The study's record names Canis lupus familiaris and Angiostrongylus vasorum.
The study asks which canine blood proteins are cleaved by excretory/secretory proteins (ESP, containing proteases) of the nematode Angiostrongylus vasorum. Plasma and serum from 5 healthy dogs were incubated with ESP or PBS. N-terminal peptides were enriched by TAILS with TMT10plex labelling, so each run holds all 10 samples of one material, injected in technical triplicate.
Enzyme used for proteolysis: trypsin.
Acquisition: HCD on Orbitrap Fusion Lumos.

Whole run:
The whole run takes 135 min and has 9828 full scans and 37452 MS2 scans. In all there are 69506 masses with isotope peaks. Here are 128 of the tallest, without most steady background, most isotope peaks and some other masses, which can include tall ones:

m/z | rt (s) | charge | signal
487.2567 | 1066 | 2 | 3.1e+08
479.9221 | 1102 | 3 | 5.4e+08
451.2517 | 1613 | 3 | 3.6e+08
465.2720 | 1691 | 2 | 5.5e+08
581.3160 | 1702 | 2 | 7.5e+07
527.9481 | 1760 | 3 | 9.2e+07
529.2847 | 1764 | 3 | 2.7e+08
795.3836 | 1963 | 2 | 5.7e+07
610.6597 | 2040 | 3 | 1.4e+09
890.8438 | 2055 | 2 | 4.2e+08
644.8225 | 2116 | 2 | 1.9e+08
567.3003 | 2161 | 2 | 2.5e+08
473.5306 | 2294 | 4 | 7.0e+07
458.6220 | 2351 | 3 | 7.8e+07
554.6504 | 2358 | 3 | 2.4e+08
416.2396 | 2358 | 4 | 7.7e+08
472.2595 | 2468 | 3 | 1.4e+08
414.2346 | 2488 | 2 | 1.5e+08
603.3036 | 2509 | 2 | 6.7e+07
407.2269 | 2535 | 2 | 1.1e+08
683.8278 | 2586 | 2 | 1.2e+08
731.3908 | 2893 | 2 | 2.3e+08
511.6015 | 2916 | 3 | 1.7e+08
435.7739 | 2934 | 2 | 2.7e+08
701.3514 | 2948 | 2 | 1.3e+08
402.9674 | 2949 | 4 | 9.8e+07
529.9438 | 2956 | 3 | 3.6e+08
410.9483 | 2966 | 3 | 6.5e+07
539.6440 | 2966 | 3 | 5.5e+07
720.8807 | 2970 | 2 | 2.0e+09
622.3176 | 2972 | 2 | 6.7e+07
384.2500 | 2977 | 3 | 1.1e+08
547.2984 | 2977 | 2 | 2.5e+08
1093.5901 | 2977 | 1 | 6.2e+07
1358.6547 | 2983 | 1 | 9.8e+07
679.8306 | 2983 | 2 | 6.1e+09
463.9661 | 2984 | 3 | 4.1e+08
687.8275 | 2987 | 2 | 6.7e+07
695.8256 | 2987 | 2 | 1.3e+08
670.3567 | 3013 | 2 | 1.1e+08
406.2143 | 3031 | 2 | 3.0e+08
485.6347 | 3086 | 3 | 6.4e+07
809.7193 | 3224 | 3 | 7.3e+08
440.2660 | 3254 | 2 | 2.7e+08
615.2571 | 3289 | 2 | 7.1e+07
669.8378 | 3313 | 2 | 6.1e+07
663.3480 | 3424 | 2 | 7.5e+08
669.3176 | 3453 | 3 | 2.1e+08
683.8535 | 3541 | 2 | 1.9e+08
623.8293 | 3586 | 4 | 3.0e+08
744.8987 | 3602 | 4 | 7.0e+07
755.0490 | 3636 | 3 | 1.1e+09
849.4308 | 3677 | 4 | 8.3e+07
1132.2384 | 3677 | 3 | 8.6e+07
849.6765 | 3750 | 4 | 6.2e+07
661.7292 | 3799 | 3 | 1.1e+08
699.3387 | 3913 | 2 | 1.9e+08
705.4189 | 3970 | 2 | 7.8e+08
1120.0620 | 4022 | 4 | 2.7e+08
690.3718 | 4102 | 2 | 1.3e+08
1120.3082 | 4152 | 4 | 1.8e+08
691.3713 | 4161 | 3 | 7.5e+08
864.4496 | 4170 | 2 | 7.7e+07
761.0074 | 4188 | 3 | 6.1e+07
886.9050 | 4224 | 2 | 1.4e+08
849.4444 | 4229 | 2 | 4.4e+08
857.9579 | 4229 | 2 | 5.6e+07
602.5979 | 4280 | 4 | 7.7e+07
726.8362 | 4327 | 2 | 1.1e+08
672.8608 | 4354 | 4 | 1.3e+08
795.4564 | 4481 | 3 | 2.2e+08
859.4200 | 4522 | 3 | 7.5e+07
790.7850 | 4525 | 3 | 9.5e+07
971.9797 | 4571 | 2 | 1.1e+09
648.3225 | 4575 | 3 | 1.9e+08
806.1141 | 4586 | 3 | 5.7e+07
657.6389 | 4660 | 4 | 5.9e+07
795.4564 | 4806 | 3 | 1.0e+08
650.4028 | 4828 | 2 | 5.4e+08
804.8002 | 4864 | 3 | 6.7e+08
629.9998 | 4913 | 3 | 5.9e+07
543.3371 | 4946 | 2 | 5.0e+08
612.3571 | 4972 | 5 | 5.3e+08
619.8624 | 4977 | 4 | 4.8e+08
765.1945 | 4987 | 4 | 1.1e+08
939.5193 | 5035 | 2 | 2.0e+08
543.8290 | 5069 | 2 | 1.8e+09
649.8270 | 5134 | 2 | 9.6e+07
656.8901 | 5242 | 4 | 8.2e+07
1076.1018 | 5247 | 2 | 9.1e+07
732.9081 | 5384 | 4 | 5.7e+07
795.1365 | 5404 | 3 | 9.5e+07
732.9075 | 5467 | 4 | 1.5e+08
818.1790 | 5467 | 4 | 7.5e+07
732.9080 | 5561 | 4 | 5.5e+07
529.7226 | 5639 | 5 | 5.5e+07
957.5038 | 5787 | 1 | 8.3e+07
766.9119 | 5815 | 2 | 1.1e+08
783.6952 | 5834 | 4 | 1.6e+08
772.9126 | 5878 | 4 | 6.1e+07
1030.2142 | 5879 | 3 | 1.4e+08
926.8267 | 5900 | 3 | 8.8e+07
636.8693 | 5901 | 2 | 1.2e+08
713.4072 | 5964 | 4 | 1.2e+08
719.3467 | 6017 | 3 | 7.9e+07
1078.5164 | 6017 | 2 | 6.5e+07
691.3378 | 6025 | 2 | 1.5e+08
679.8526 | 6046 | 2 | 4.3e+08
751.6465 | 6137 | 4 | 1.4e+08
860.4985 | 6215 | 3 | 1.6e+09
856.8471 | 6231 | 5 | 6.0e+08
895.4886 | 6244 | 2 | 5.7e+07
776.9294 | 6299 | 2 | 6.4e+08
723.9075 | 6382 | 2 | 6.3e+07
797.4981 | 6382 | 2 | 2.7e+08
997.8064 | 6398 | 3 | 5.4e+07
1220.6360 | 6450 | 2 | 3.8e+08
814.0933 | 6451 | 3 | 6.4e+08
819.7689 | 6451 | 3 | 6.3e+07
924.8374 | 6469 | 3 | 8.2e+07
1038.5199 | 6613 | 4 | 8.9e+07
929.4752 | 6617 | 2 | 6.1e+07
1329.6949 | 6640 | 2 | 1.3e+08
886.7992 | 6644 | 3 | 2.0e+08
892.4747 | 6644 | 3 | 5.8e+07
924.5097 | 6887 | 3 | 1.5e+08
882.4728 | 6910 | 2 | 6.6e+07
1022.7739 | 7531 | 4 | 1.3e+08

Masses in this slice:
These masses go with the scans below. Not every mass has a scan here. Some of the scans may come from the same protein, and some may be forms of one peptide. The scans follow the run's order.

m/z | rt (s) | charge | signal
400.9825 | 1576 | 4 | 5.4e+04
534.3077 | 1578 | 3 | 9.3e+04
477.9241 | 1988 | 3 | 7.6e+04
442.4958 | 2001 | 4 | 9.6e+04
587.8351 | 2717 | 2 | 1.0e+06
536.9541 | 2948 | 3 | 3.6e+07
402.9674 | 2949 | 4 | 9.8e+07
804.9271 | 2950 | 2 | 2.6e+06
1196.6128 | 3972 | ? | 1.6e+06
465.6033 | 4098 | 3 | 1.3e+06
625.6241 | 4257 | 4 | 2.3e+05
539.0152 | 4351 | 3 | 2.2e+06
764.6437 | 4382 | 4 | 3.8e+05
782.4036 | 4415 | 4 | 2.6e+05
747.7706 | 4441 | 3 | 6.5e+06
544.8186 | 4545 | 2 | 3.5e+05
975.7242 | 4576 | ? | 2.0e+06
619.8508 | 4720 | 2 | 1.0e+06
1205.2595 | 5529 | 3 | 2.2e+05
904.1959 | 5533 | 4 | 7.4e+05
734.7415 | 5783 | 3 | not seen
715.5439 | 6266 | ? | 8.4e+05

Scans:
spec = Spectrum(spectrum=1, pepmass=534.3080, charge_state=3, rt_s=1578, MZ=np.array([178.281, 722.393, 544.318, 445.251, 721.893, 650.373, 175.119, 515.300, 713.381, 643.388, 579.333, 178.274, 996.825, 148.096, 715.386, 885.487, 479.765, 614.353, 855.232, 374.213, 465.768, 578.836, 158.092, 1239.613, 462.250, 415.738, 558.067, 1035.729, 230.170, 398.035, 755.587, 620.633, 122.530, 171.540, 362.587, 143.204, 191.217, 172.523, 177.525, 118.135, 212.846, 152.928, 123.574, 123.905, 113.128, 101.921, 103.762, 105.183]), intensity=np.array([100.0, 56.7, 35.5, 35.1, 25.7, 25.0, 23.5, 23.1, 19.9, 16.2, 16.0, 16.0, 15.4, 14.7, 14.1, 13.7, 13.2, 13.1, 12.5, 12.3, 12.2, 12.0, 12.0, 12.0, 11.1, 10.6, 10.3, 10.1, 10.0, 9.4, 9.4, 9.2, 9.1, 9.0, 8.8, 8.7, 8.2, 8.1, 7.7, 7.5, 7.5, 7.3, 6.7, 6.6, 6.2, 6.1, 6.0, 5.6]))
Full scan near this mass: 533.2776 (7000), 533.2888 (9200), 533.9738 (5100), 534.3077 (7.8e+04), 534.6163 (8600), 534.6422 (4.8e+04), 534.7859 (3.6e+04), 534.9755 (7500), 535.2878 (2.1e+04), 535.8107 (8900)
Interpreted peaks:
- 158.092: y1-NH3
- 175.119: y1
- 230.170: intact tag
- 374.213: y4
- 415.738: b5²⁺
- 445.251: y5
- 479.765: b6²⁺
- 544.318: y6
- 578.836: b8²⁺
- 579.333: b8²⁺ iso1
- 614.353: b9²⁺
- 643.388: y7
- 885.487: y9
Proposed peptide: SRDK[TMT6plex]NQVVAAAGR - firm

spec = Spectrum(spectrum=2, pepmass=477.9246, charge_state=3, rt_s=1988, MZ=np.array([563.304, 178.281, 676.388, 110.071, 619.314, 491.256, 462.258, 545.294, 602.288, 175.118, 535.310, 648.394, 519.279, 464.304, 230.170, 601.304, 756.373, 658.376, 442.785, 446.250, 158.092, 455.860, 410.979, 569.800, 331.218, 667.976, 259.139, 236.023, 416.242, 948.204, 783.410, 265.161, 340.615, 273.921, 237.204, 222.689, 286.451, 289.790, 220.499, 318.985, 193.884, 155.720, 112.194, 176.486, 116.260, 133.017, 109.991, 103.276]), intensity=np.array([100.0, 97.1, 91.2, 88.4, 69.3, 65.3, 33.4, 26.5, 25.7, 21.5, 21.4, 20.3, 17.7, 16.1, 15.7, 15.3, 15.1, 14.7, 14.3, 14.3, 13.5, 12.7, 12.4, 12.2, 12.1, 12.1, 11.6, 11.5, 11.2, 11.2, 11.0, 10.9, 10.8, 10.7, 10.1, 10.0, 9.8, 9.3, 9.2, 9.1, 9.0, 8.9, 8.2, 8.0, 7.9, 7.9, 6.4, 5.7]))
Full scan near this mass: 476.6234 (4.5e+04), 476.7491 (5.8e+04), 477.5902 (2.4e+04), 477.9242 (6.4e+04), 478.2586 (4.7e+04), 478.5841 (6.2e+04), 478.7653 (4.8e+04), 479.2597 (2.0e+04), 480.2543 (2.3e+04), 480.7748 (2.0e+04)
Interpreted peaks:
- 110.071: imm(H)
- 158.092: y1-NH3
- 175.118: y1
- 230.170: intact tag
- 259.139: y2-NH3
- 331.218: b1
- 462.258: b2
- 491.256: y5
- 535.310: a3
- 545.294: b3-H2O
- 563.304: b3
- 569.800: b9-H2O²⁺
- 601.304: y6-H2O
- 602.288: y6-NH3
- 619.314: y6
- 648.394: a4
- 658.376: b4-H2O
- 676.388: b4
- 756.373: y7
Proposed peptide: [TMT6plex]-TMTLHQGGTTR - firm

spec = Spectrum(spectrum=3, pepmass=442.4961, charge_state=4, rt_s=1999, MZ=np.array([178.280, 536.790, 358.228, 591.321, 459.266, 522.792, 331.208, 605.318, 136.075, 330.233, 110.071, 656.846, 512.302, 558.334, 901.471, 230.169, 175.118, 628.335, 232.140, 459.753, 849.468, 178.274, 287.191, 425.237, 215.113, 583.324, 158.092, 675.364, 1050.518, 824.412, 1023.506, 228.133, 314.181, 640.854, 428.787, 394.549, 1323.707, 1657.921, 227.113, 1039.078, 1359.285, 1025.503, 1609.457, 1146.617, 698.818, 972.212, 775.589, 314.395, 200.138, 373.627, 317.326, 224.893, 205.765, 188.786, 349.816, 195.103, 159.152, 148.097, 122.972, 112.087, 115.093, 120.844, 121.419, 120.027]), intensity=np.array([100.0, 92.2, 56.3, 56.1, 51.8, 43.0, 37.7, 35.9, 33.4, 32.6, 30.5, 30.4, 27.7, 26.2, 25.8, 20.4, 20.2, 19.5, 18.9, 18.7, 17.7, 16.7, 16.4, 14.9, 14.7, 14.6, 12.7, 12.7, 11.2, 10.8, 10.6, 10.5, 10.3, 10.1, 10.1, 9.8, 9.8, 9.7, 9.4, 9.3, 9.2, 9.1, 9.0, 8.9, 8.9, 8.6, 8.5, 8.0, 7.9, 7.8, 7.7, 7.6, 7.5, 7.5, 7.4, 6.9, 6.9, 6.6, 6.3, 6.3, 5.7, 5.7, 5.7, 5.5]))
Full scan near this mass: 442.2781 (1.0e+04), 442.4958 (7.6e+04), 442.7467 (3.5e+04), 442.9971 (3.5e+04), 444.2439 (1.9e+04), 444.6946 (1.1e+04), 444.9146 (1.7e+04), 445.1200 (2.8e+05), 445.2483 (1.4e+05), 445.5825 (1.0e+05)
Interpreted peaks:
- 110.071: imm(H)
- 112.087: imm(R-NH3)
- 136.075: imm(Y)
- 158.092: y1-NH3
- 175.118: y1
- 200.138: internal VQ-CO
- 215.113: y2-NH3
- 228.133: internal VQ
- 230.169: intact tag
- 232.140: y2
- 287.191: b1
- 314.181: y3-NH3
- 330.233: a2
- 331.208: y3
- 358.228: b2
- 425.237: y8²⁺
- 459.266: y4
- 459.753: b7²⁺
- 512.302: b4
- 536.790: b9²⁺
- 558.334: y5
- 605.318: b10²⁺
- 628.335: y11²⁺
- 656.846: y12²⁺
- 675.364: b5
- 849.468: y8
- 901.471: b7-NH3
Proposed peptide: [TMT6plex]-GAPGYSRPGHVQVGR - firm

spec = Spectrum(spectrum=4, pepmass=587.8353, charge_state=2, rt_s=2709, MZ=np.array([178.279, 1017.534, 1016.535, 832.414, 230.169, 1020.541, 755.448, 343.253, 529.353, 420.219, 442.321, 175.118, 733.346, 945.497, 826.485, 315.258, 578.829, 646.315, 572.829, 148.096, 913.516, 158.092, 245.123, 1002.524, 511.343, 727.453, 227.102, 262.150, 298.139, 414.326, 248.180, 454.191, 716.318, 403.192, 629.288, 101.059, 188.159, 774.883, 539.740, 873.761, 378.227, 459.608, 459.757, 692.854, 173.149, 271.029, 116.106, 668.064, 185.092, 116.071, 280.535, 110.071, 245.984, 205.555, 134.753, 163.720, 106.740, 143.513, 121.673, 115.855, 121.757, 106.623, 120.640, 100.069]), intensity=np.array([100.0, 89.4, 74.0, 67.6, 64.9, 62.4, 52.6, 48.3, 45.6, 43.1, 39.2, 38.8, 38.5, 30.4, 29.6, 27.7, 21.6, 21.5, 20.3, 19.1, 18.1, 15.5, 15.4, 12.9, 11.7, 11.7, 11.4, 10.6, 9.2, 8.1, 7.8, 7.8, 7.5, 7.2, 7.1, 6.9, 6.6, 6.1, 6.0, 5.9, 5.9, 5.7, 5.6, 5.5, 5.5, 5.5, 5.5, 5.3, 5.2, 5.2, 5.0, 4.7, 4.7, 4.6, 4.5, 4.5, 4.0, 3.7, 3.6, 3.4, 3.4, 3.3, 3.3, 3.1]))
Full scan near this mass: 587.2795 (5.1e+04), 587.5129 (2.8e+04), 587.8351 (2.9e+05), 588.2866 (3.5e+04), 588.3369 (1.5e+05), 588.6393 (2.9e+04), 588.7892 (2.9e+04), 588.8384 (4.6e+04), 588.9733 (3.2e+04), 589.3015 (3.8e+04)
Interpreted peaks:
- 158.092: y1-NH3
- 175.118: y1
- 185.092: internal SP
- 227.102: internal PE
- 230.169: intact tag
- 245.123: y2-NH3
- 262.150: y2
- 298.139: internal PEA
- 315.258: a1
- 343.253: b1
- 403.192: y4-NH3
- 414.326: a2
- 420.219: y4
- 442.321: b2
- 511.343: b3-H2O
- 529.353: b3
- 578.829: precursor-H2O²⁺
- 629.288: y6-NH3
- 646.315: y6
- 716.318: y7-NH3
- 727.453: a5
- 733.346: y7
- 755.448: b5
- 826.485: b6
- 832.414: y8
- 913.516: b7
Proposed peptide: [TMT6plex]-LVSPEASSR - firm

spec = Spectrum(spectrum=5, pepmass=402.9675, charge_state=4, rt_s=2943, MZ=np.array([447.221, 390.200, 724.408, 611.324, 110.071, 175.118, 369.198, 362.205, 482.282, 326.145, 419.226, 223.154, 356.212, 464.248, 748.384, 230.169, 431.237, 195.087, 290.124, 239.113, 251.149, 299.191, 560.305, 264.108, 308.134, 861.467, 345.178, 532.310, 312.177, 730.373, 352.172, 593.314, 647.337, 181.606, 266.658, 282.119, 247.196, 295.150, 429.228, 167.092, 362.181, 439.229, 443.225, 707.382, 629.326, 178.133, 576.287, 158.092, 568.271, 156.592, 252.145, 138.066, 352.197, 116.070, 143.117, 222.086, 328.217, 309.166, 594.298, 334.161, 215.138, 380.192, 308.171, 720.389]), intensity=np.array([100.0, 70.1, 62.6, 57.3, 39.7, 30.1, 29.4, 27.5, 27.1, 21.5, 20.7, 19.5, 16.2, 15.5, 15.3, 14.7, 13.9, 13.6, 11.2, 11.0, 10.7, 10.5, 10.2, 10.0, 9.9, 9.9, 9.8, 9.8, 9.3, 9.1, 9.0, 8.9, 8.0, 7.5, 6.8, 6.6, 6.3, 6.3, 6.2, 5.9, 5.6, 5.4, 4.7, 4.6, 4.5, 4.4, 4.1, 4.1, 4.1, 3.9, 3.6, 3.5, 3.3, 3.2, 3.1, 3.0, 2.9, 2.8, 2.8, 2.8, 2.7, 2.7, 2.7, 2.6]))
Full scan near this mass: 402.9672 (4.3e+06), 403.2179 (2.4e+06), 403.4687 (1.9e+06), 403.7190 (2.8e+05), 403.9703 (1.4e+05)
Interpreted peaks:
- 110.071: imm(H)
- 156.592: y2²⁺
- 158.092: y1-NH3
- 167.092: internal GH-CO
- 175.118: y1
- 195.087: internal GH
- 223.154: internal HI-CO
- 230.169: intact tag
- 239.113: internal TH
- 251.149: internal HI
- 295.150: y2-NH3
- 308.134: internal STH-H2O
- 308.171: internal IGH
- 312.177: y2
- 326.145: internal STH
- 352.172: y3-NH3
- 352.197: internal THI
- 362.181: internal HIE-H2O
- 362.205: a1
- 369.198: y3
- 380.192: internal HIE
- 390.200: b1
- 419.226: a2
- 431.237: y7²⁺
- 439.229: internal ISTH
- 443.225: b6²⁺
- 447.221: b2
- 482.282: y4
- 532.310: a3
- 560.305: b3
- 593.314: y5-H2O
- 594.298: y5-NH3
- 611.324: y5
- 629.326: b4-H2O
- 647.337: b4
- 707.382: y6-NH3
- 720.389: a5
- 724.408: y6
- 730.373: b5-H2O
- 748.384: b5
- 861.467: y7
Proposed peptide: [TMT6plex]-C[Carbamidomethyl]GISTHIEIGHR - firm

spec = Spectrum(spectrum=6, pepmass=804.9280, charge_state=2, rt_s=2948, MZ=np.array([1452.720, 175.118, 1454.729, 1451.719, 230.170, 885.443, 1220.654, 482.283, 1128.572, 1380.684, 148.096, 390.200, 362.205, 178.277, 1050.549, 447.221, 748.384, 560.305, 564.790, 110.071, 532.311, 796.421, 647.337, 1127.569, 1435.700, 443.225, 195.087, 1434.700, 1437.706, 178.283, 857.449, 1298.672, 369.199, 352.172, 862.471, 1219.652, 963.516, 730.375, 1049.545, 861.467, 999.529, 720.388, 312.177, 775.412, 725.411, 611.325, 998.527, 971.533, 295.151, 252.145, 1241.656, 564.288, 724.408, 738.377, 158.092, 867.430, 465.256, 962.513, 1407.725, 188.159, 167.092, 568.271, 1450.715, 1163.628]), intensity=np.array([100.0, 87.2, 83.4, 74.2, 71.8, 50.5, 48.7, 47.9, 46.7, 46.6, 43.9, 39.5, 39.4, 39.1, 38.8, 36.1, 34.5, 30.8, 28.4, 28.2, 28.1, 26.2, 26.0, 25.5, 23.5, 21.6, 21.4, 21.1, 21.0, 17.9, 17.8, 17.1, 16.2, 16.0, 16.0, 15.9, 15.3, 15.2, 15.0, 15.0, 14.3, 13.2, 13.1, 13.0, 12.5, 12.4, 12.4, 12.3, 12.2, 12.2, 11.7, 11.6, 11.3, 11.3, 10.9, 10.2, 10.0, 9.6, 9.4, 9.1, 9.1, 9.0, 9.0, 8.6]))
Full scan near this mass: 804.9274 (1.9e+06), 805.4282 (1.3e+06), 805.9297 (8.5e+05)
The same neutral mass as scan 5, at another charge and at about the same time. Shared peaks include scan 5's b6²⁺, y1, y2, y3, y4, y5, y6 and y7.
Interpreted peaks:
- 110.071: imm(H)
- 158.092: y1-NH3
- 167.092: internal GH-CO
- 175.118: y1
- 195.087: internal GH
- 230.170: intact tag
- 295.151: y2-NH3
- 312.177: y2
- 352.172: y3-NH3
- 362.205: a1
- 369.199: y3
- 390.200: b1
- 443.225: b6²⁺
- 447.221: b2
- 465.256: y4-NH3
- 482.283: y4
- 532.311: a3
- 560.305: b3
- 564.288: b8²⁺
- 611.325: y5
- 647.337: b4
- 720.388: a5
- 724.408: y6
- 730.375: b5-H2O
- 748.384: b5
- 857.449: a6
- 861.467: y7
- 862.471: y7 iso1
- 867.430: b6-H2O
- 885.443: b6
- 962.513: y8
- 998.527: b7
- 999.529: b7 iso1
- 1049.545: y9
- 1127.569: b8
- 1219.652: y11
Proposed peptide: [TMT6plex]-C[Carbamidomethyl]GISTHIEIGHR - firm

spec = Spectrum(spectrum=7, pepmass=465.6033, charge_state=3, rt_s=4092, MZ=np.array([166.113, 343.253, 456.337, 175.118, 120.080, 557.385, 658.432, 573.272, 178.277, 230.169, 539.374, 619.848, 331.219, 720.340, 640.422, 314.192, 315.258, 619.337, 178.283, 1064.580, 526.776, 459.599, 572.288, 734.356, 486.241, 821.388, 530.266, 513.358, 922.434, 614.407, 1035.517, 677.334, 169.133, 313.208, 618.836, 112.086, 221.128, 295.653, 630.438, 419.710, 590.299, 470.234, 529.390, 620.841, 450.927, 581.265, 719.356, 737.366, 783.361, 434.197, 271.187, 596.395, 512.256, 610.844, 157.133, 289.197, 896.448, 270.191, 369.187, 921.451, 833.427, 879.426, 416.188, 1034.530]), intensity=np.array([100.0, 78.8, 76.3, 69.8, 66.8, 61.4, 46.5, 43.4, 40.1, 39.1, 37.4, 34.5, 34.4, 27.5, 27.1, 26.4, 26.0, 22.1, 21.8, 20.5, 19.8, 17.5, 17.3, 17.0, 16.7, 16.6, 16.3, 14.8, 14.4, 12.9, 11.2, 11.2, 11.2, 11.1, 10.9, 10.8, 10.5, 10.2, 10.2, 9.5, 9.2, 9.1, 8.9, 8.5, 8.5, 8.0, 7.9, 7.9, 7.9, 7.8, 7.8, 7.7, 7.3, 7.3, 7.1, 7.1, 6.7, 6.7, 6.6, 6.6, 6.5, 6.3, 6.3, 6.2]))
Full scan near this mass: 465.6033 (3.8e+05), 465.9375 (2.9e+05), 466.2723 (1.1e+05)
Interpreted peaks:
- 112.086: imm(R-NH3)
- 120.080: imm(F)
- 166.113: y2²⁺
- 175.118: y1
- 230.169: intact tag
- 295.653: y5²⁺
- 313.208: y2-H2O
- 314.192: y2-NH3
- 315.258: a1
- 331.219: y2
- 343.253: b1
- 369.187: y6²⁺
- 416.188: internal SGDR
- 419.710: y7²⁺
- 456.337: b2
- 459.599: precursor-H2O³⁺
- 470.234: y8²⁺
- 486.241: y4-NH3
- 526.776: y9²⁺
- 529.390: a3
- 539.374: b3-H2O
- 557.385: b3
- 572.288: y5-H2O
- 573.272: y5-NH3
- 590.299: y5
- 610.844: b9²⁺
- 630.438: a4
- 640.422: b4-H2O
- 658.432: b4
- 719.356: y6-H2O
- 720.340: y6-NH3
- 737.366: y6
- 821.388: y7-NH3
- 921.451: y8-H2O
- 922.434: y8-NH3
- 1034.530: y9-H2O
- 1035.517: y9-NH3
- 1064.580: b8
Proposed peptide: [TMT6plex]-LLTTFSGDRR - firm

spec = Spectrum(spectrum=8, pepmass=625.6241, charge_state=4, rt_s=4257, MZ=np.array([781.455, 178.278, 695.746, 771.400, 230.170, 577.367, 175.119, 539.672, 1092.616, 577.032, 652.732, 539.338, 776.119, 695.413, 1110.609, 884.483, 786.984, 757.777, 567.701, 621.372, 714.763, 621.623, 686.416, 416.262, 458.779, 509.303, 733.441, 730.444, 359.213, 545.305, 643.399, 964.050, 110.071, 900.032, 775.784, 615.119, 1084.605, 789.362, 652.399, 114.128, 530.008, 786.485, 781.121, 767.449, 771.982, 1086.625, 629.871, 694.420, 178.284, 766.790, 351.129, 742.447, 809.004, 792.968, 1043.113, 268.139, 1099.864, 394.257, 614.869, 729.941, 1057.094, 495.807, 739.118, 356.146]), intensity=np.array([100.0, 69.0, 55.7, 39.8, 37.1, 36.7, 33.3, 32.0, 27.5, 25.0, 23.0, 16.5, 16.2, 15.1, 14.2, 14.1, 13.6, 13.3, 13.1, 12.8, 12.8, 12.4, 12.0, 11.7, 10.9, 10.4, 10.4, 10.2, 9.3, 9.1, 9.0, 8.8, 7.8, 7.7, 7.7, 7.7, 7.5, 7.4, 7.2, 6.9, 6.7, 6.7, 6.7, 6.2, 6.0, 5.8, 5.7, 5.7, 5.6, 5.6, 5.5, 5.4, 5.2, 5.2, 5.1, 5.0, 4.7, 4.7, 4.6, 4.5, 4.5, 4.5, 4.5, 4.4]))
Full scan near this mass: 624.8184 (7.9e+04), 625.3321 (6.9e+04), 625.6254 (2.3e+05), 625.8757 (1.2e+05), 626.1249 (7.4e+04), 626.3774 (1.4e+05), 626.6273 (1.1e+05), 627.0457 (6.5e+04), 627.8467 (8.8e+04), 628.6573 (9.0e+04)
Interpreted peaks:
- 175.119: y1
- 230.170: intact tag
- 356.146: internal PEE
- 359.213: b1
- 394.257: b3²⁺
- 416.262: y3
- 458.779: b4²⁺
- 509.303: b5²⁺
- 539.338: b8³⁺
- 539.672: b8³⁺ iso1
- 545.305: y4
- 577.032: b9³⁺
- 577.367: b9³⁺ iso1
- 621.372: y8²⁺
- 629.871: b7²⁺
- 652.399: b11³⁺
- 695.413: b12³⁺
- 771.400: y6
- 884.483: y7
Proposed peptide: [TMT6plex]-EAK[TMT6plex]ETLQK[TMT6plex]LPEEIQR - firm

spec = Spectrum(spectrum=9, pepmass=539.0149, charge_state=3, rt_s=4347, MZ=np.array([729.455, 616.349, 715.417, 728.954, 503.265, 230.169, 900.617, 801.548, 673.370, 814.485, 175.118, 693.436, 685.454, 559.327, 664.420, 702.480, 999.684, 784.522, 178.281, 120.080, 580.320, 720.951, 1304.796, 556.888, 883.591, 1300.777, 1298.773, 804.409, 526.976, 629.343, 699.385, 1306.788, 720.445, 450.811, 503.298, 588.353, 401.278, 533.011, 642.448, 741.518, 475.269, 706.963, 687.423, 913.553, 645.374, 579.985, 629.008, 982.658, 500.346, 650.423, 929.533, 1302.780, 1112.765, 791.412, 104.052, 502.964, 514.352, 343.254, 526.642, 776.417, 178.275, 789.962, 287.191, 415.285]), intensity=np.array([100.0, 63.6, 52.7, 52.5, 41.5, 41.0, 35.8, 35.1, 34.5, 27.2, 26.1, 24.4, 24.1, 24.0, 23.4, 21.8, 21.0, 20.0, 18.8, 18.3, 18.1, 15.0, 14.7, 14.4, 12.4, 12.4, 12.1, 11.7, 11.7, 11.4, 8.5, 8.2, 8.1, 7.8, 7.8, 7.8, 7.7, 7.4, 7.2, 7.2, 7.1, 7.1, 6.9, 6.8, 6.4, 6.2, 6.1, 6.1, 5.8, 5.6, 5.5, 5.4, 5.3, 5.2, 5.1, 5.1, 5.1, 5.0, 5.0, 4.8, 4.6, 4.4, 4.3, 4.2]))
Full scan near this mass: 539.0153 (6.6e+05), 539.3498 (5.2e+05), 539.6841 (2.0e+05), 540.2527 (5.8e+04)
Interpreted peaks:
- 175.118: y1
- 230.169: intact tag
- 287.191: b1
- 401.278: y5²⁺
- 415.285: internal GK[TMT6plex]
- 450.811: y6²⁺
- 475.269: a3
- 500.346: y7²⁺
- 503.265: b3
- 514.352: internal VGK[TMT6plex]
- 533.011: precursor-H2O³⁺
- 556.888: y8²⁺
- 588.353: a4
- 616.349: b4
- 664.420: b9²⁺
- 685.454: y4-NH3
- 687.423: a5
- 702.480: y4
- 715.417: b5
- 784.522: y5-NH3
- 801.548: y5
- 814.485: b6
- 883.591: y6-NH3
- 900.617: y6
- 913.553: b7
- 982.658: y7-NH3
- 999.684: y7
- 1112.765: y8
Proposed peptide: [TMT6plex]-GSEIVVVGK[TMT6plex]LR - firm

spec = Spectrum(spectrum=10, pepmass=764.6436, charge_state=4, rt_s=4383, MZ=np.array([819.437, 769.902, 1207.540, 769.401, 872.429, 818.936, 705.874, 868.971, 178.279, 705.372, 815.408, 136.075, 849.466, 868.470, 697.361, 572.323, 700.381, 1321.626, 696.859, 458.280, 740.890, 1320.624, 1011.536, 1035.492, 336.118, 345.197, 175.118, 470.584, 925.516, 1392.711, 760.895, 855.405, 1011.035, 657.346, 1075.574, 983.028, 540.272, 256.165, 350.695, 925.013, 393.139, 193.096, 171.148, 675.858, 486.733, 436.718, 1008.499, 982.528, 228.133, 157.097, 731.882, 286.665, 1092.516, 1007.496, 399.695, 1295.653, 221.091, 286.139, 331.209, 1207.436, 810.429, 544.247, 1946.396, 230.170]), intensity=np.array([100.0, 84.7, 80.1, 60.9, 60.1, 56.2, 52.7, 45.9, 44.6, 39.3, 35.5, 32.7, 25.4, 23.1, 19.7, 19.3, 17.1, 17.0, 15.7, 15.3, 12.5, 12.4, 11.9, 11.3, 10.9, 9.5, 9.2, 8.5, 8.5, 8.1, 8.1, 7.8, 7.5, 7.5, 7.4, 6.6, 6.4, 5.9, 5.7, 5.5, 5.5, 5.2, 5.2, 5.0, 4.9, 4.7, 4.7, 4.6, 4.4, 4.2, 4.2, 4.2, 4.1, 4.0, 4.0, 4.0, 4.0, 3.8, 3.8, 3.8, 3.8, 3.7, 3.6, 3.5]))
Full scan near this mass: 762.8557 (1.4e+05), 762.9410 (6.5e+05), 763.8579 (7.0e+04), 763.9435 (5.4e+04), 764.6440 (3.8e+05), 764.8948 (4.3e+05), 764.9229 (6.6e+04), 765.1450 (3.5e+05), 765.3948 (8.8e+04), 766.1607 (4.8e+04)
Relative to scan 3, this peptide measures about 1288.59 Da heavier. Shared peaks include that scan's y1, y3 and y8.
Interpreted peaks:
- 136.075: imm(Y)
- 157.097: internal VG
- 175.118: y1
- 193.096: internal GY-CO
- 221.091: internal GY
- 228.133: internal LN
- 230.170: intact tag
- 256.165: internal VVG
- 286.139: internal GDL
- 331.209: y3
- 336.118: internal DGY
- 345.197: b1
- 393.139: internal DGYG
- 458.280: b2
- 470.584: y13³⁺
- 572.323: b3
- 696.859: y13-NH3²⁺
- 697.361: y13-NH3²⁺ iso1
- 700.381: b4
- 705.372: y13²⁺
- 705.874: y13²⁺ iso1
- 731.882: y14-H2O²⁺
- 740.890: y14²⁺
- 760.895: y15-NH3²⁺
- 769.401: y15²⁺
- 769.902: y15²⁺ iso1
- 810.429: y16-NH3²⁺
- 815.408: b5
- 818.936: y16²⁺
- 819.437: y16²⁺ iso1
- 849.466: y8
- 855.405: b6-NH3
- 868.470: y17²⁺
- 868.971: y17²⁺ iso1
- 872.429: b6
- 925.013: y18²⁺
- 925.516: y18²⁺ iso1
- 982.528: y19²⁺
- 983.028: y19²⁺ iso1
- 1007.496: a7
- 1008.499: a7 iso1
- 1011.035: y20²⁺
- 1011.536: y20²⁺ iso1
- 1035.492: b7
- 1075.574: y10-NH3
- 1092.516: b8
- 1207.540: b9
- 1295.653: y12-NH3
- 1320.624: b10
- 1321.626: b10 iso1
- 1392.711: y13-NH3
Proposed peptide: [TMT6plex]-DLNQDGYGDLVVGAPGYSRPGHVQVGR - firm

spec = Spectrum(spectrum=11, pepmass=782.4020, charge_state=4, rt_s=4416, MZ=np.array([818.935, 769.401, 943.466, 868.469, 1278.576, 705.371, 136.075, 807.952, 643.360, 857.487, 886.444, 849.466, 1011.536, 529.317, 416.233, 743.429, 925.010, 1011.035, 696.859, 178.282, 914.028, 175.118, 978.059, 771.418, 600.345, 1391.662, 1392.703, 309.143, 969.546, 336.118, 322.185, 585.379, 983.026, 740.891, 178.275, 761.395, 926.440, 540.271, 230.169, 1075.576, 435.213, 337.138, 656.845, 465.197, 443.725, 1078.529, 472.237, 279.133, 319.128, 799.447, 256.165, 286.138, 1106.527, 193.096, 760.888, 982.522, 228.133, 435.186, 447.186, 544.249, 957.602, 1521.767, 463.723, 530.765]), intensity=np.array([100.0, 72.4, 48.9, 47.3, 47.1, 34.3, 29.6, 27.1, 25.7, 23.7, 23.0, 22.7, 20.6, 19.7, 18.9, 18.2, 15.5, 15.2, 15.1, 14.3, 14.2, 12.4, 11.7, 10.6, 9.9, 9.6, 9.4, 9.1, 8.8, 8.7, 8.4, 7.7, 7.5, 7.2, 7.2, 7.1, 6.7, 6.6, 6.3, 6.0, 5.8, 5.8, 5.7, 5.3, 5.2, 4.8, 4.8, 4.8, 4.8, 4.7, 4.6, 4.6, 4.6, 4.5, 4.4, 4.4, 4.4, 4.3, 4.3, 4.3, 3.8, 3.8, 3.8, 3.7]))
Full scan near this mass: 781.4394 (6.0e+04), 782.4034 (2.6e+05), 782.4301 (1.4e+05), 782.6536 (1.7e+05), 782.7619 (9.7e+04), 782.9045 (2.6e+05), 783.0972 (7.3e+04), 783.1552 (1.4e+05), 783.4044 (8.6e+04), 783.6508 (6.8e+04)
Compared with scan 10, the neutral mass is about 71.03 Da heavier. Recurring here: scan 10's y13²⁺, y14²⁺, y15²⁺, y16²⁺, y17²⁺, y18²⁺, y19²⁺ and y20²⁺. Shifted by that mass: scan 10's b1 to 416.233 (b2 here), b2 to 529.317 (b3 here), b3 to 643.360 (b4 here), b4 to 771.418 (b5 here), b5 to 886.444 (b6 here).
Interpreted peaks:
- 136.075: imm(Y)
- 175.118: y1
- 228.133: internal LN
- 230.169: intact tag
- 256.165: internal VVG
- 286.138: internal GDL
- 336.118: internal DGY
- 416.233: b2
- 529.317: b3
- 643.360: b4
- 656.845: y12²⁺
- 696.859: y13-NH3²⁺
- 705.371: y13²⁺
- 740.891: y14²⁺
- 760.888: y15-NH3²⁺
- 761.395: y15-NH3²⁺ iso1
- 769.401: y15²⁺
- 771.418: b5
- 818.935: y16²⁺
- 849.466: y8
- 868.469: y17²⁺
- 886.444: b6
- 925.010: y18²⁺
- 926.440: b7-NH3
- 943.466: b7
- 982.522: y19²⁺
- 983.026: y19²⁺ iso1
- 1011.035: y20²⁺
- 1011.536: y20²⁺ iso1
- 1075.576: y10-NH3
- 1078.529: a8
- 1106.527: b8
- 1278.576: b10
- 1391.662: b11
- 1392.703: y13-NH3
Proposed peptide: [TMT6plex]-ADLNQDGYGDLVVGAPGYSRPGHVQVGR - firm

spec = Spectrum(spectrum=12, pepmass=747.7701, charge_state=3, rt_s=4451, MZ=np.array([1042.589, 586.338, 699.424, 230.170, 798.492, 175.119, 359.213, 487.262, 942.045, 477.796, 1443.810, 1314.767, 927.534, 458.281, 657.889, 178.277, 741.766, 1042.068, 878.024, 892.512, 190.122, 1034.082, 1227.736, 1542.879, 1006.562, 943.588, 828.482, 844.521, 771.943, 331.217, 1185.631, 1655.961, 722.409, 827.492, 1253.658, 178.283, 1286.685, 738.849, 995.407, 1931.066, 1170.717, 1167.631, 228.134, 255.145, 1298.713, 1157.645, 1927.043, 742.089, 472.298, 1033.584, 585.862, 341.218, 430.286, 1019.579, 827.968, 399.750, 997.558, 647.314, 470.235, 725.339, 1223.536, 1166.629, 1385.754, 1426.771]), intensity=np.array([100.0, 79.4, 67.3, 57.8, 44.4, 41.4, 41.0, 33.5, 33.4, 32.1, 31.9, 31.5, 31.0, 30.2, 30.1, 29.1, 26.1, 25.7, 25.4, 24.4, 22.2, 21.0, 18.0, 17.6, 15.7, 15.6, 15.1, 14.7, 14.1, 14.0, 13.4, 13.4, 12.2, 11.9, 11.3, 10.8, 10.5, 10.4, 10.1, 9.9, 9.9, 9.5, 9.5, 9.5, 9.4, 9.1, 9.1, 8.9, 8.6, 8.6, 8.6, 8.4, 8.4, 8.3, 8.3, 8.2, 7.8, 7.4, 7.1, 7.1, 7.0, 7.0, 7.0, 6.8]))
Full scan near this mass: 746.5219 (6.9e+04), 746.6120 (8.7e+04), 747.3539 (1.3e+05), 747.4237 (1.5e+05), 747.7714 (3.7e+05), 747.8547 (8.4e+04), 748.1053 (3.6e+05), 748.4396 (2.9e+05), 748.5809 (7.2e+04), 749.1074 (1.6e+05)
Interpreted peaks: no assignments
Proposed peptide: no peptide assigned

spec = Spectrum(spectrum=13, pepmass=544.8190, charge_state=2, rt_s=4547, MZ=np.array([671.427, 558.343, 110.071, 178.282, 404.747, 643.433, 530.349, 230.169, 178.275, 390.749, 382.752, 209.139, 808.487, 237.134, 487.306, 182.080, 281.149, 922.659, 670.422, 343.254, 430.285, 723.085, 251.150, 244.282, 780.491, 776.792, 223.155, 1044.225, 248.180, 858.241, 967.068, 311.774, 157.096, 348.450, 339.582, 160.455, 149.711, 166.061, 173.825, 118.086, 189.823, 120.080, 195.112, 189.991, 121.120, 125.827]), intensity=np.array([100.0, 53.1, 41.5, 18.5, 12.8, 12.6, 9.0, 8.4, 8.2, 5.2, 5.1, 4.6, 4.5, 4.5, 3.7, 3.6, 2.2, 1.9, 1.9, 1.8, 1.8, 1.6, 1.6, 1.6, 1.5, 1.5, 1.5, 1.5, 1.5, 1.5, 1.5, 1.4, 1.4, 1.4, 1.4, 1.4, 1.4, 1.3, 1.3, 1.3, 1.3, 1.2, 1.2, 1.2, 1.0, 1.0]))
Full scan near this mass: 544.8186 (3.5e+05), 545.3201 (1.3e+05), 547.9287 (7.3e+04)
Interpreted peaks:
- 110.071: imm(H)
- 182.080: y1
- 209.139: internal HV-CO
- 223.155: internal LH-CO
- 230.169: intact tag
- 237.134: internal HV
- 251.150: internal LH
- 281.149: y2
- 343.254: b1
- 404.747: b6²⁺
- 430.285: b2
- 487.306: b3
- 530.349: a4
- 558.343: b4
- 643.433: a5
- 671.427: b5
- 780.491: a6
- 808.487: b6
Proposed peptide: [TMT6plex]-LSGALHVY - firm

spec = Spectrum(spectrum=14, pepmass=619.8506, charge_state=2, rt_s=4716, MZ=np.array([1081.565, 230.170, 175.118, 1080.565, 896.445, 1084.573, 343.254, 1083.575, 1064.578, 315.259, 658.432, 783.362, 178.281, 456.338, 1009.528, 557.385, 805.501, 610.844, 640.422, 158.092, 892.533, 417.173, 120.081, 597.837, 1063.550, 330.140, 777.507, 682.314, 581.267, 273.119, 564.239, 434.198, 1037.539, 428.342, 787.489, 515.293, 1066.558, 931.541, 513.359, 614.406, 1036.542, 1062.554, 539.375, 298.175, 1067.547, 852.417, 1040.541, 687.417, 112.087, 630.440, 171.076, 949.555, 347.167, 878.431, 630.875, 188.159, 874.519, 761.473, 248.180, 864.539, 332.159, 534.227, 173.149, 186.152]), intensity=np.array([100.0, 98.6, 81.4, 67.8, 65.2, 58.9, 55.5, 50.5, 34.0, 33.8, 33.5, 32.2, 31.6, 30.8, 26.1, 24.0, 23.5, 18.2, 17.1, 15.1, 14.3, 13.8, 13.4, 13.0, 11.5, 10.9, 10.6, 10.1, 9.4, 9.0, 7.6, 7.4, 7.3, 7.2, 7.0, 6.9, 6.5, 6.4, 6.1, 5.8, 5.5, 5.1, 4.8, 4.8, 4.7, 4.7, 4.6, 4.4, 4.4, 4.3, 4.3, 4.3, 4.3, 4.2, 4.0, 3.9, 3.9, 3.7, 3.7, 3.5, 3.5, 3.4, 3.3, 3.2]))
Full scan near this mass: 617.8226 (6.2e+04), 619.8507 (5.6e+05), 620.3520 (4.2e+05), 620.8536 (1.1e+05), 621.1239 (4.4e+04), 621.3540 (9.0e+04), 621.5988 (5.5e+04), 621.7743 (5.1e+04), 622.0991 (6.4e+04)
Relative to scan 7, the neutral mass is about 156.10 Da lighter. Shared peaks include that scan's b1, b2, b3, b4, b8 and y1. Moved by the same mass: that scan's y5 to 434.198 (y4 here), y6 to 581.267 (y5 here).
Interpreted peaks:
- 112.087: imm(R-NH3)
- 120.081: imm(F)
- 158.092: y1-NH3
- 175.118: y1
- 230.170: intact tag
- 273.119: y2-NH3
- 315.259: a1
- 330.140: y3-NH3
- 343.254: b1
- 347.167: y3
- 417.173: y4-NH3
- 428.342: a2
- 434.198: y4
- 456.338: b2
- 539.375: b3-H2O
- 557.385: b3
- 564.239: y5-NH3
- 581.267: y5
- 610.844: precursor-H2O²⁺
- 630.440: a4
- 640.422: b4-H2O
- 658.432: b4
- 682.314: y6
- 777.507: a5
- 783.362: y7
- 787.489: b5-H2O
- 805.501: b5
- 864.539: a6
- 874.519: b6-H2O
- 878.431: y8-H2O
- 892.533: b6
- 896.445: y8
- 931.541: b7-H2O
- 949.555: b7
- 1064.578: b8
Proposed peptide: [TMT6plex]-LLTTFSGDR - firm

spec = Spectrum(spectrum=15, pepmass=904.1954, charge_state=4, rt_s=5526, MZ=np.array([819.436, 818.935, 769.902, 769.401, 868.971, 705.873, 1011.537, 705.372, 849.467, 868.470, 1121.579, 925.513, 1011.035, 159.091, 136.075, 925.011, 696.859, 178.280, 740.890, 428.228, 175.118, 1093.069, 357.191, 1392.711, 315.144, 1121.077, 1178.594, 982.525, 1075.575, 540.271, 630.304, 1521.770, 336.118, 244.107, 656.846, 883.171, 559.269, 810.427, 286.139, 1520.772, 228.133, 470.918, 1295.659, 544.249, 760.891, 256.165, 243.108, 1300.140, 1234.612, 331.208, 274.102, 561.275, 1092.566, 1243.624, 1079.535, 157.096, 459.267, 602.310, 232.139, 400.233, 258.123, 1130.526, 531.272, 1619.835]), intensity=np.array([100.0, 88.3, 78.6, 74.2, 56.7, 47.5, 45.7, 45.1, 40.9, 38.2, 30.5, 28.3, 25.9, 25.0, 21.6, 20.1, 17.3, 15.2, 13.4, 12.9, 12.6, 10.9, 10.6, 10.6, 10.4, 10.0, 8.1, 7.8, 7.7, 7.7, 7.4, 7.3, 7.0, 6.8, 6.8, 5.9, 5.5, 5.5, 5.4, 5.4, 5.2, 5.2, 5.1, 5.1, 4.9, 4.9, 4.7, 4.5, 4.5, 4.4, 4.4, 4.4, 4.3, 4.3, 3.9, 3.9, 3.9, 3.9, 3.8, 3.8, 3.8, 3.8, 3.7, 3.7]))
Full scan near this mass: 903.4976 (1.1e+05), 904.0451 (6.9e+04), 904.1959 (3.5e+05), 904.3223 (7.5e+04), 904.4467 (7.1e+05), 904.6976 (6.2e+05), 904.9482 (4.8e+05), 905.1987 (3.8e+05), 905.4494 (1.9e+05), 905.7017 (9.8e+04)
Compared with scan 11, this peptide measures about 487.17 Da heavier. Shared peaks include that scan's y13²⁺, y14²⁺, y15²⁺, y16²⁺, y17²⁺, y18²⁺, y19²⁺ and y20²⁺. Shifted by that mass: scan 11's b4 to 1130.526 (b11 here).
Interpreted peaks:
- 136.075: imm(Y)
- 157.096: internal VG
- 159.091: imm(W)
- 175.118: y1
- 228.133: internal LN
- 232.139: y2
- 243.108: internal NQ
- 244.107: internal GW
- 256.165: internal VVG
- 258.123: internal WA
- 274.102: internal SAD
- 286.139: internal GDL
- 315.144: internal GWA
- 331.208: y3
- 336.118: internal DGY
- 357.191: b3
- 400.233: a4
- 428.228: b4
- 459.267: y4
- 531.272: a5
- 559.269: b5
- 561.275: internal PGYSR
- 602.310: a6
- 630.304: b6
- 656.846: y12²⁺
- 696.859: y13-NH3²⁺
- 705.372: y13²⁺
- 705.873: y13²⁺ iso1
- 740.890: y14²⁺
- 760.891: y15-NH3²⁺
- 769.401: y15²⁺
- 769.902: y15²⁺ iso1
- 810.427: y16-NH3²⁺
- 818.935: y16²⁺
- 819.436: y16²⁺ iso1
- 849.467: y8
- 868.470: y17²⁺
- 868.971: y17²⁺ iso1
- 925.011: y18²⁺
- 925.513: y18²⁺ iso1
- 982.525: y19²⁺
- 1011.035: y20²⁺
- 1011.537: y20²⁺ iso1
- 1075.575: y10-NH3
- 1092.566: y21²⁺
- 1093.069: y21²⁺ iso1
- 1121.077: y22²⁺
- 1130.526: b11
- 1178.594: y23²⁺
- 1295.659: y12-NH3
- 1392.711: y13-NH3
- 1520.772: y15-NH3
- 1521.770: y15-NH3 iso1
- 1619.835: y16-NH3
Proposed peptide: LGWAMASADLNQDGYGDLVVGAPGYSRPGHVQVGR - firm

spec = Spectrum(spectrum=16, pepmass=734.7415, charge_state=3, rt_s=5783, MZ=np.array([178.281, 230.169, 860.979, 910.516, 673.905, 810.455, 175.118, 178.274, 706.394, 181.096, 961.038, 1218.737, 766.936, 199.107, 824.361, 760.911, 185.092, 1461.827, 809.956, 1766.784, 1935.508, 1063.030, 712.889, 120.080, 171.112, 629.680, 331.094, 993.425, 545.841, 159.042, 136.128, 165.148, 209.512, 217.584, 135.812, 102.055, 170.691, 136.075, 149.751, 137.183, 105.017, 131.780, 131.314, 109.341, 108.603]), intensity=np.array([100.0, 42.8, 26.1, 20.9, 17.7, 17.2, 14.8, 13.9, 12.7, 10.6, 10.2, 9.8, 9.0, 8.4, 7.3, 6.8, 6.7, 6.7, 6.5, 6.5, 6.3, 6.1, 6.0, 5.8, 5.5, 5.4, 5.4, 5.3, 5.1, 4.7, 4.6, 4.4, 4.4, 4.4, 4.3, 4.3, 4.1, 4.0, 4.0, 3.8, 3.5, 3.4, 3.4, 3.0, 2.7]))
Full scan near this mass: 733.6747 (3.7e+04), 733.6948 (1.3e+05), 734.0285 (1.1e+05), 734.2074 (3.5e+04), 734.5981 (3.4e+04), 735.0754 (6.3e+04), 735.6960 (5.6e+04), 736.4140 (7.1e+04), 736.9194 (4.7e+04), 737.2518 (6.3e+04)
Interpreted peaks:
- 120.080: imm(F)
- 175.118: y1
- 185.092: b2
- 230.169: intact tag
- 545.841: y7²⁺
- 673.905: y9²⁺
- 766.936: y11²⁺
- 810.455: y12²⁺
- 860.979: y13²⁺
- 910.516: y14²⁺
- 961.038: y15²⁺
- 1218.737: y8
- 1461.827: y10
Proposed peptide: [Acetyl]-AAPTVTSADQQLINK[TMT6plex]FAR - firm

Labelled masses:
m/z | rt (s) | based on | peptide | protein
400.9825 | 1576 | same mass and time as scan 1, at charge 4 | SRDK[TMT6plex]NQVVAAAGR | GPLD1
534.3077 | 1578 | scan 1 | SRDK[TMT6plex]NQVVAAAGR | GPLD1
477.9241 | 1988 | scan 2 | [TMT6plex]-TMTLHQGGTTR | GPLD1
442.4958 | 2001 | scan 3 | [TMT6plex]-GAPGYSRPGHVQVGR | GPLD1
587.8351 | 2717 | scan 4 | [TMT6plex]-LVSPEASSR | GPLD1
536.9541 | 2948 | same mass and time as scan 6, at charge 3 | [TMT6plex]-C[Carbamidomethyl]GISTHIEIGHR | GPLD1
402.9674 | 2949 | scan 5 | [TMT6plex]-C[Carbamidomethyl]GISTHIEIGHR | GPLD1
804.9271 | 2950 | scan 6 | [TMT6plex]-C[Carbamidomethyl]GISTHIEIGHR | GPLD1
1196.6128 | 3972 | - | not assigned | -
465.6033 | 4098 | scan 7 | [TMT6plex]-LLTTFSGDRR | GPLD1
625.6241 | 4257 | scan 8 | [TMT6plex]-EAK[TMT6plex]ETLQK[TMT6plex]LPEEIQR | MAN1A1
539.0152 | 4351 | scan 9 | [TMT6plex]-GSEIVVVGK[TMT6plex]LR | ITIH4
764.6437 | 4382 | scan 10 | [TMT6plex]-DLNQDGYGDLVVGAPGYSRPGHVQVGR | GPLD1
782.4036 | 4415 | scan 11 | [TMT6plex]-ADLNQDGYGDLVVGAPGYSRPGHVQVGR | GPLD1
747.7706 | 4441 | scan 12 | not assigned | -
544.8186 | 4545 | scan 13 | [TMT6plex]-LSGALHVY | GPLD1
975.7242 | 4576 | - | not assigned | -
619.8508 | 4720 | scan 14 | [TMT6plex]-LLTTFSGDR | GPLD1
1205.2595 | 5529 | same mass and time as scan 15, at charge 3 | LGWAMASADLNQDGYGDLVVGAPGYSRPGHVQVGR | GPLD1
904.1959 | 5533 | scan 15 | LGWAMASADLNQDGYGDLVVGAPGYSRPGHVQVGR | GPLD1
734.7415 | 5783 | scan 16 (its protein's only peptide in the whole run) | [Acetyl]-AAPTVTSADQQLINK[TMT6plex]FAR | Prefoldin subunit 4 (A0A0K0DFC2) (rests on one peptide)
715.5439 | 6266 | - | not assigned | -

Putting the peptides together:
- Scans 1, 2, 3, 4, 5, 6, 7, 10, 11, 13, 14 and 15: 11 peptides of Phosphatidylinositol-glycan-specific phospholipase D (GPLD1, A0A8P0PCS1, Canis lupus). These scans cover residues 27-38, 383-417, 685-695, 707-716, 793-801, 811-823 and 830-837 of its 842 residues.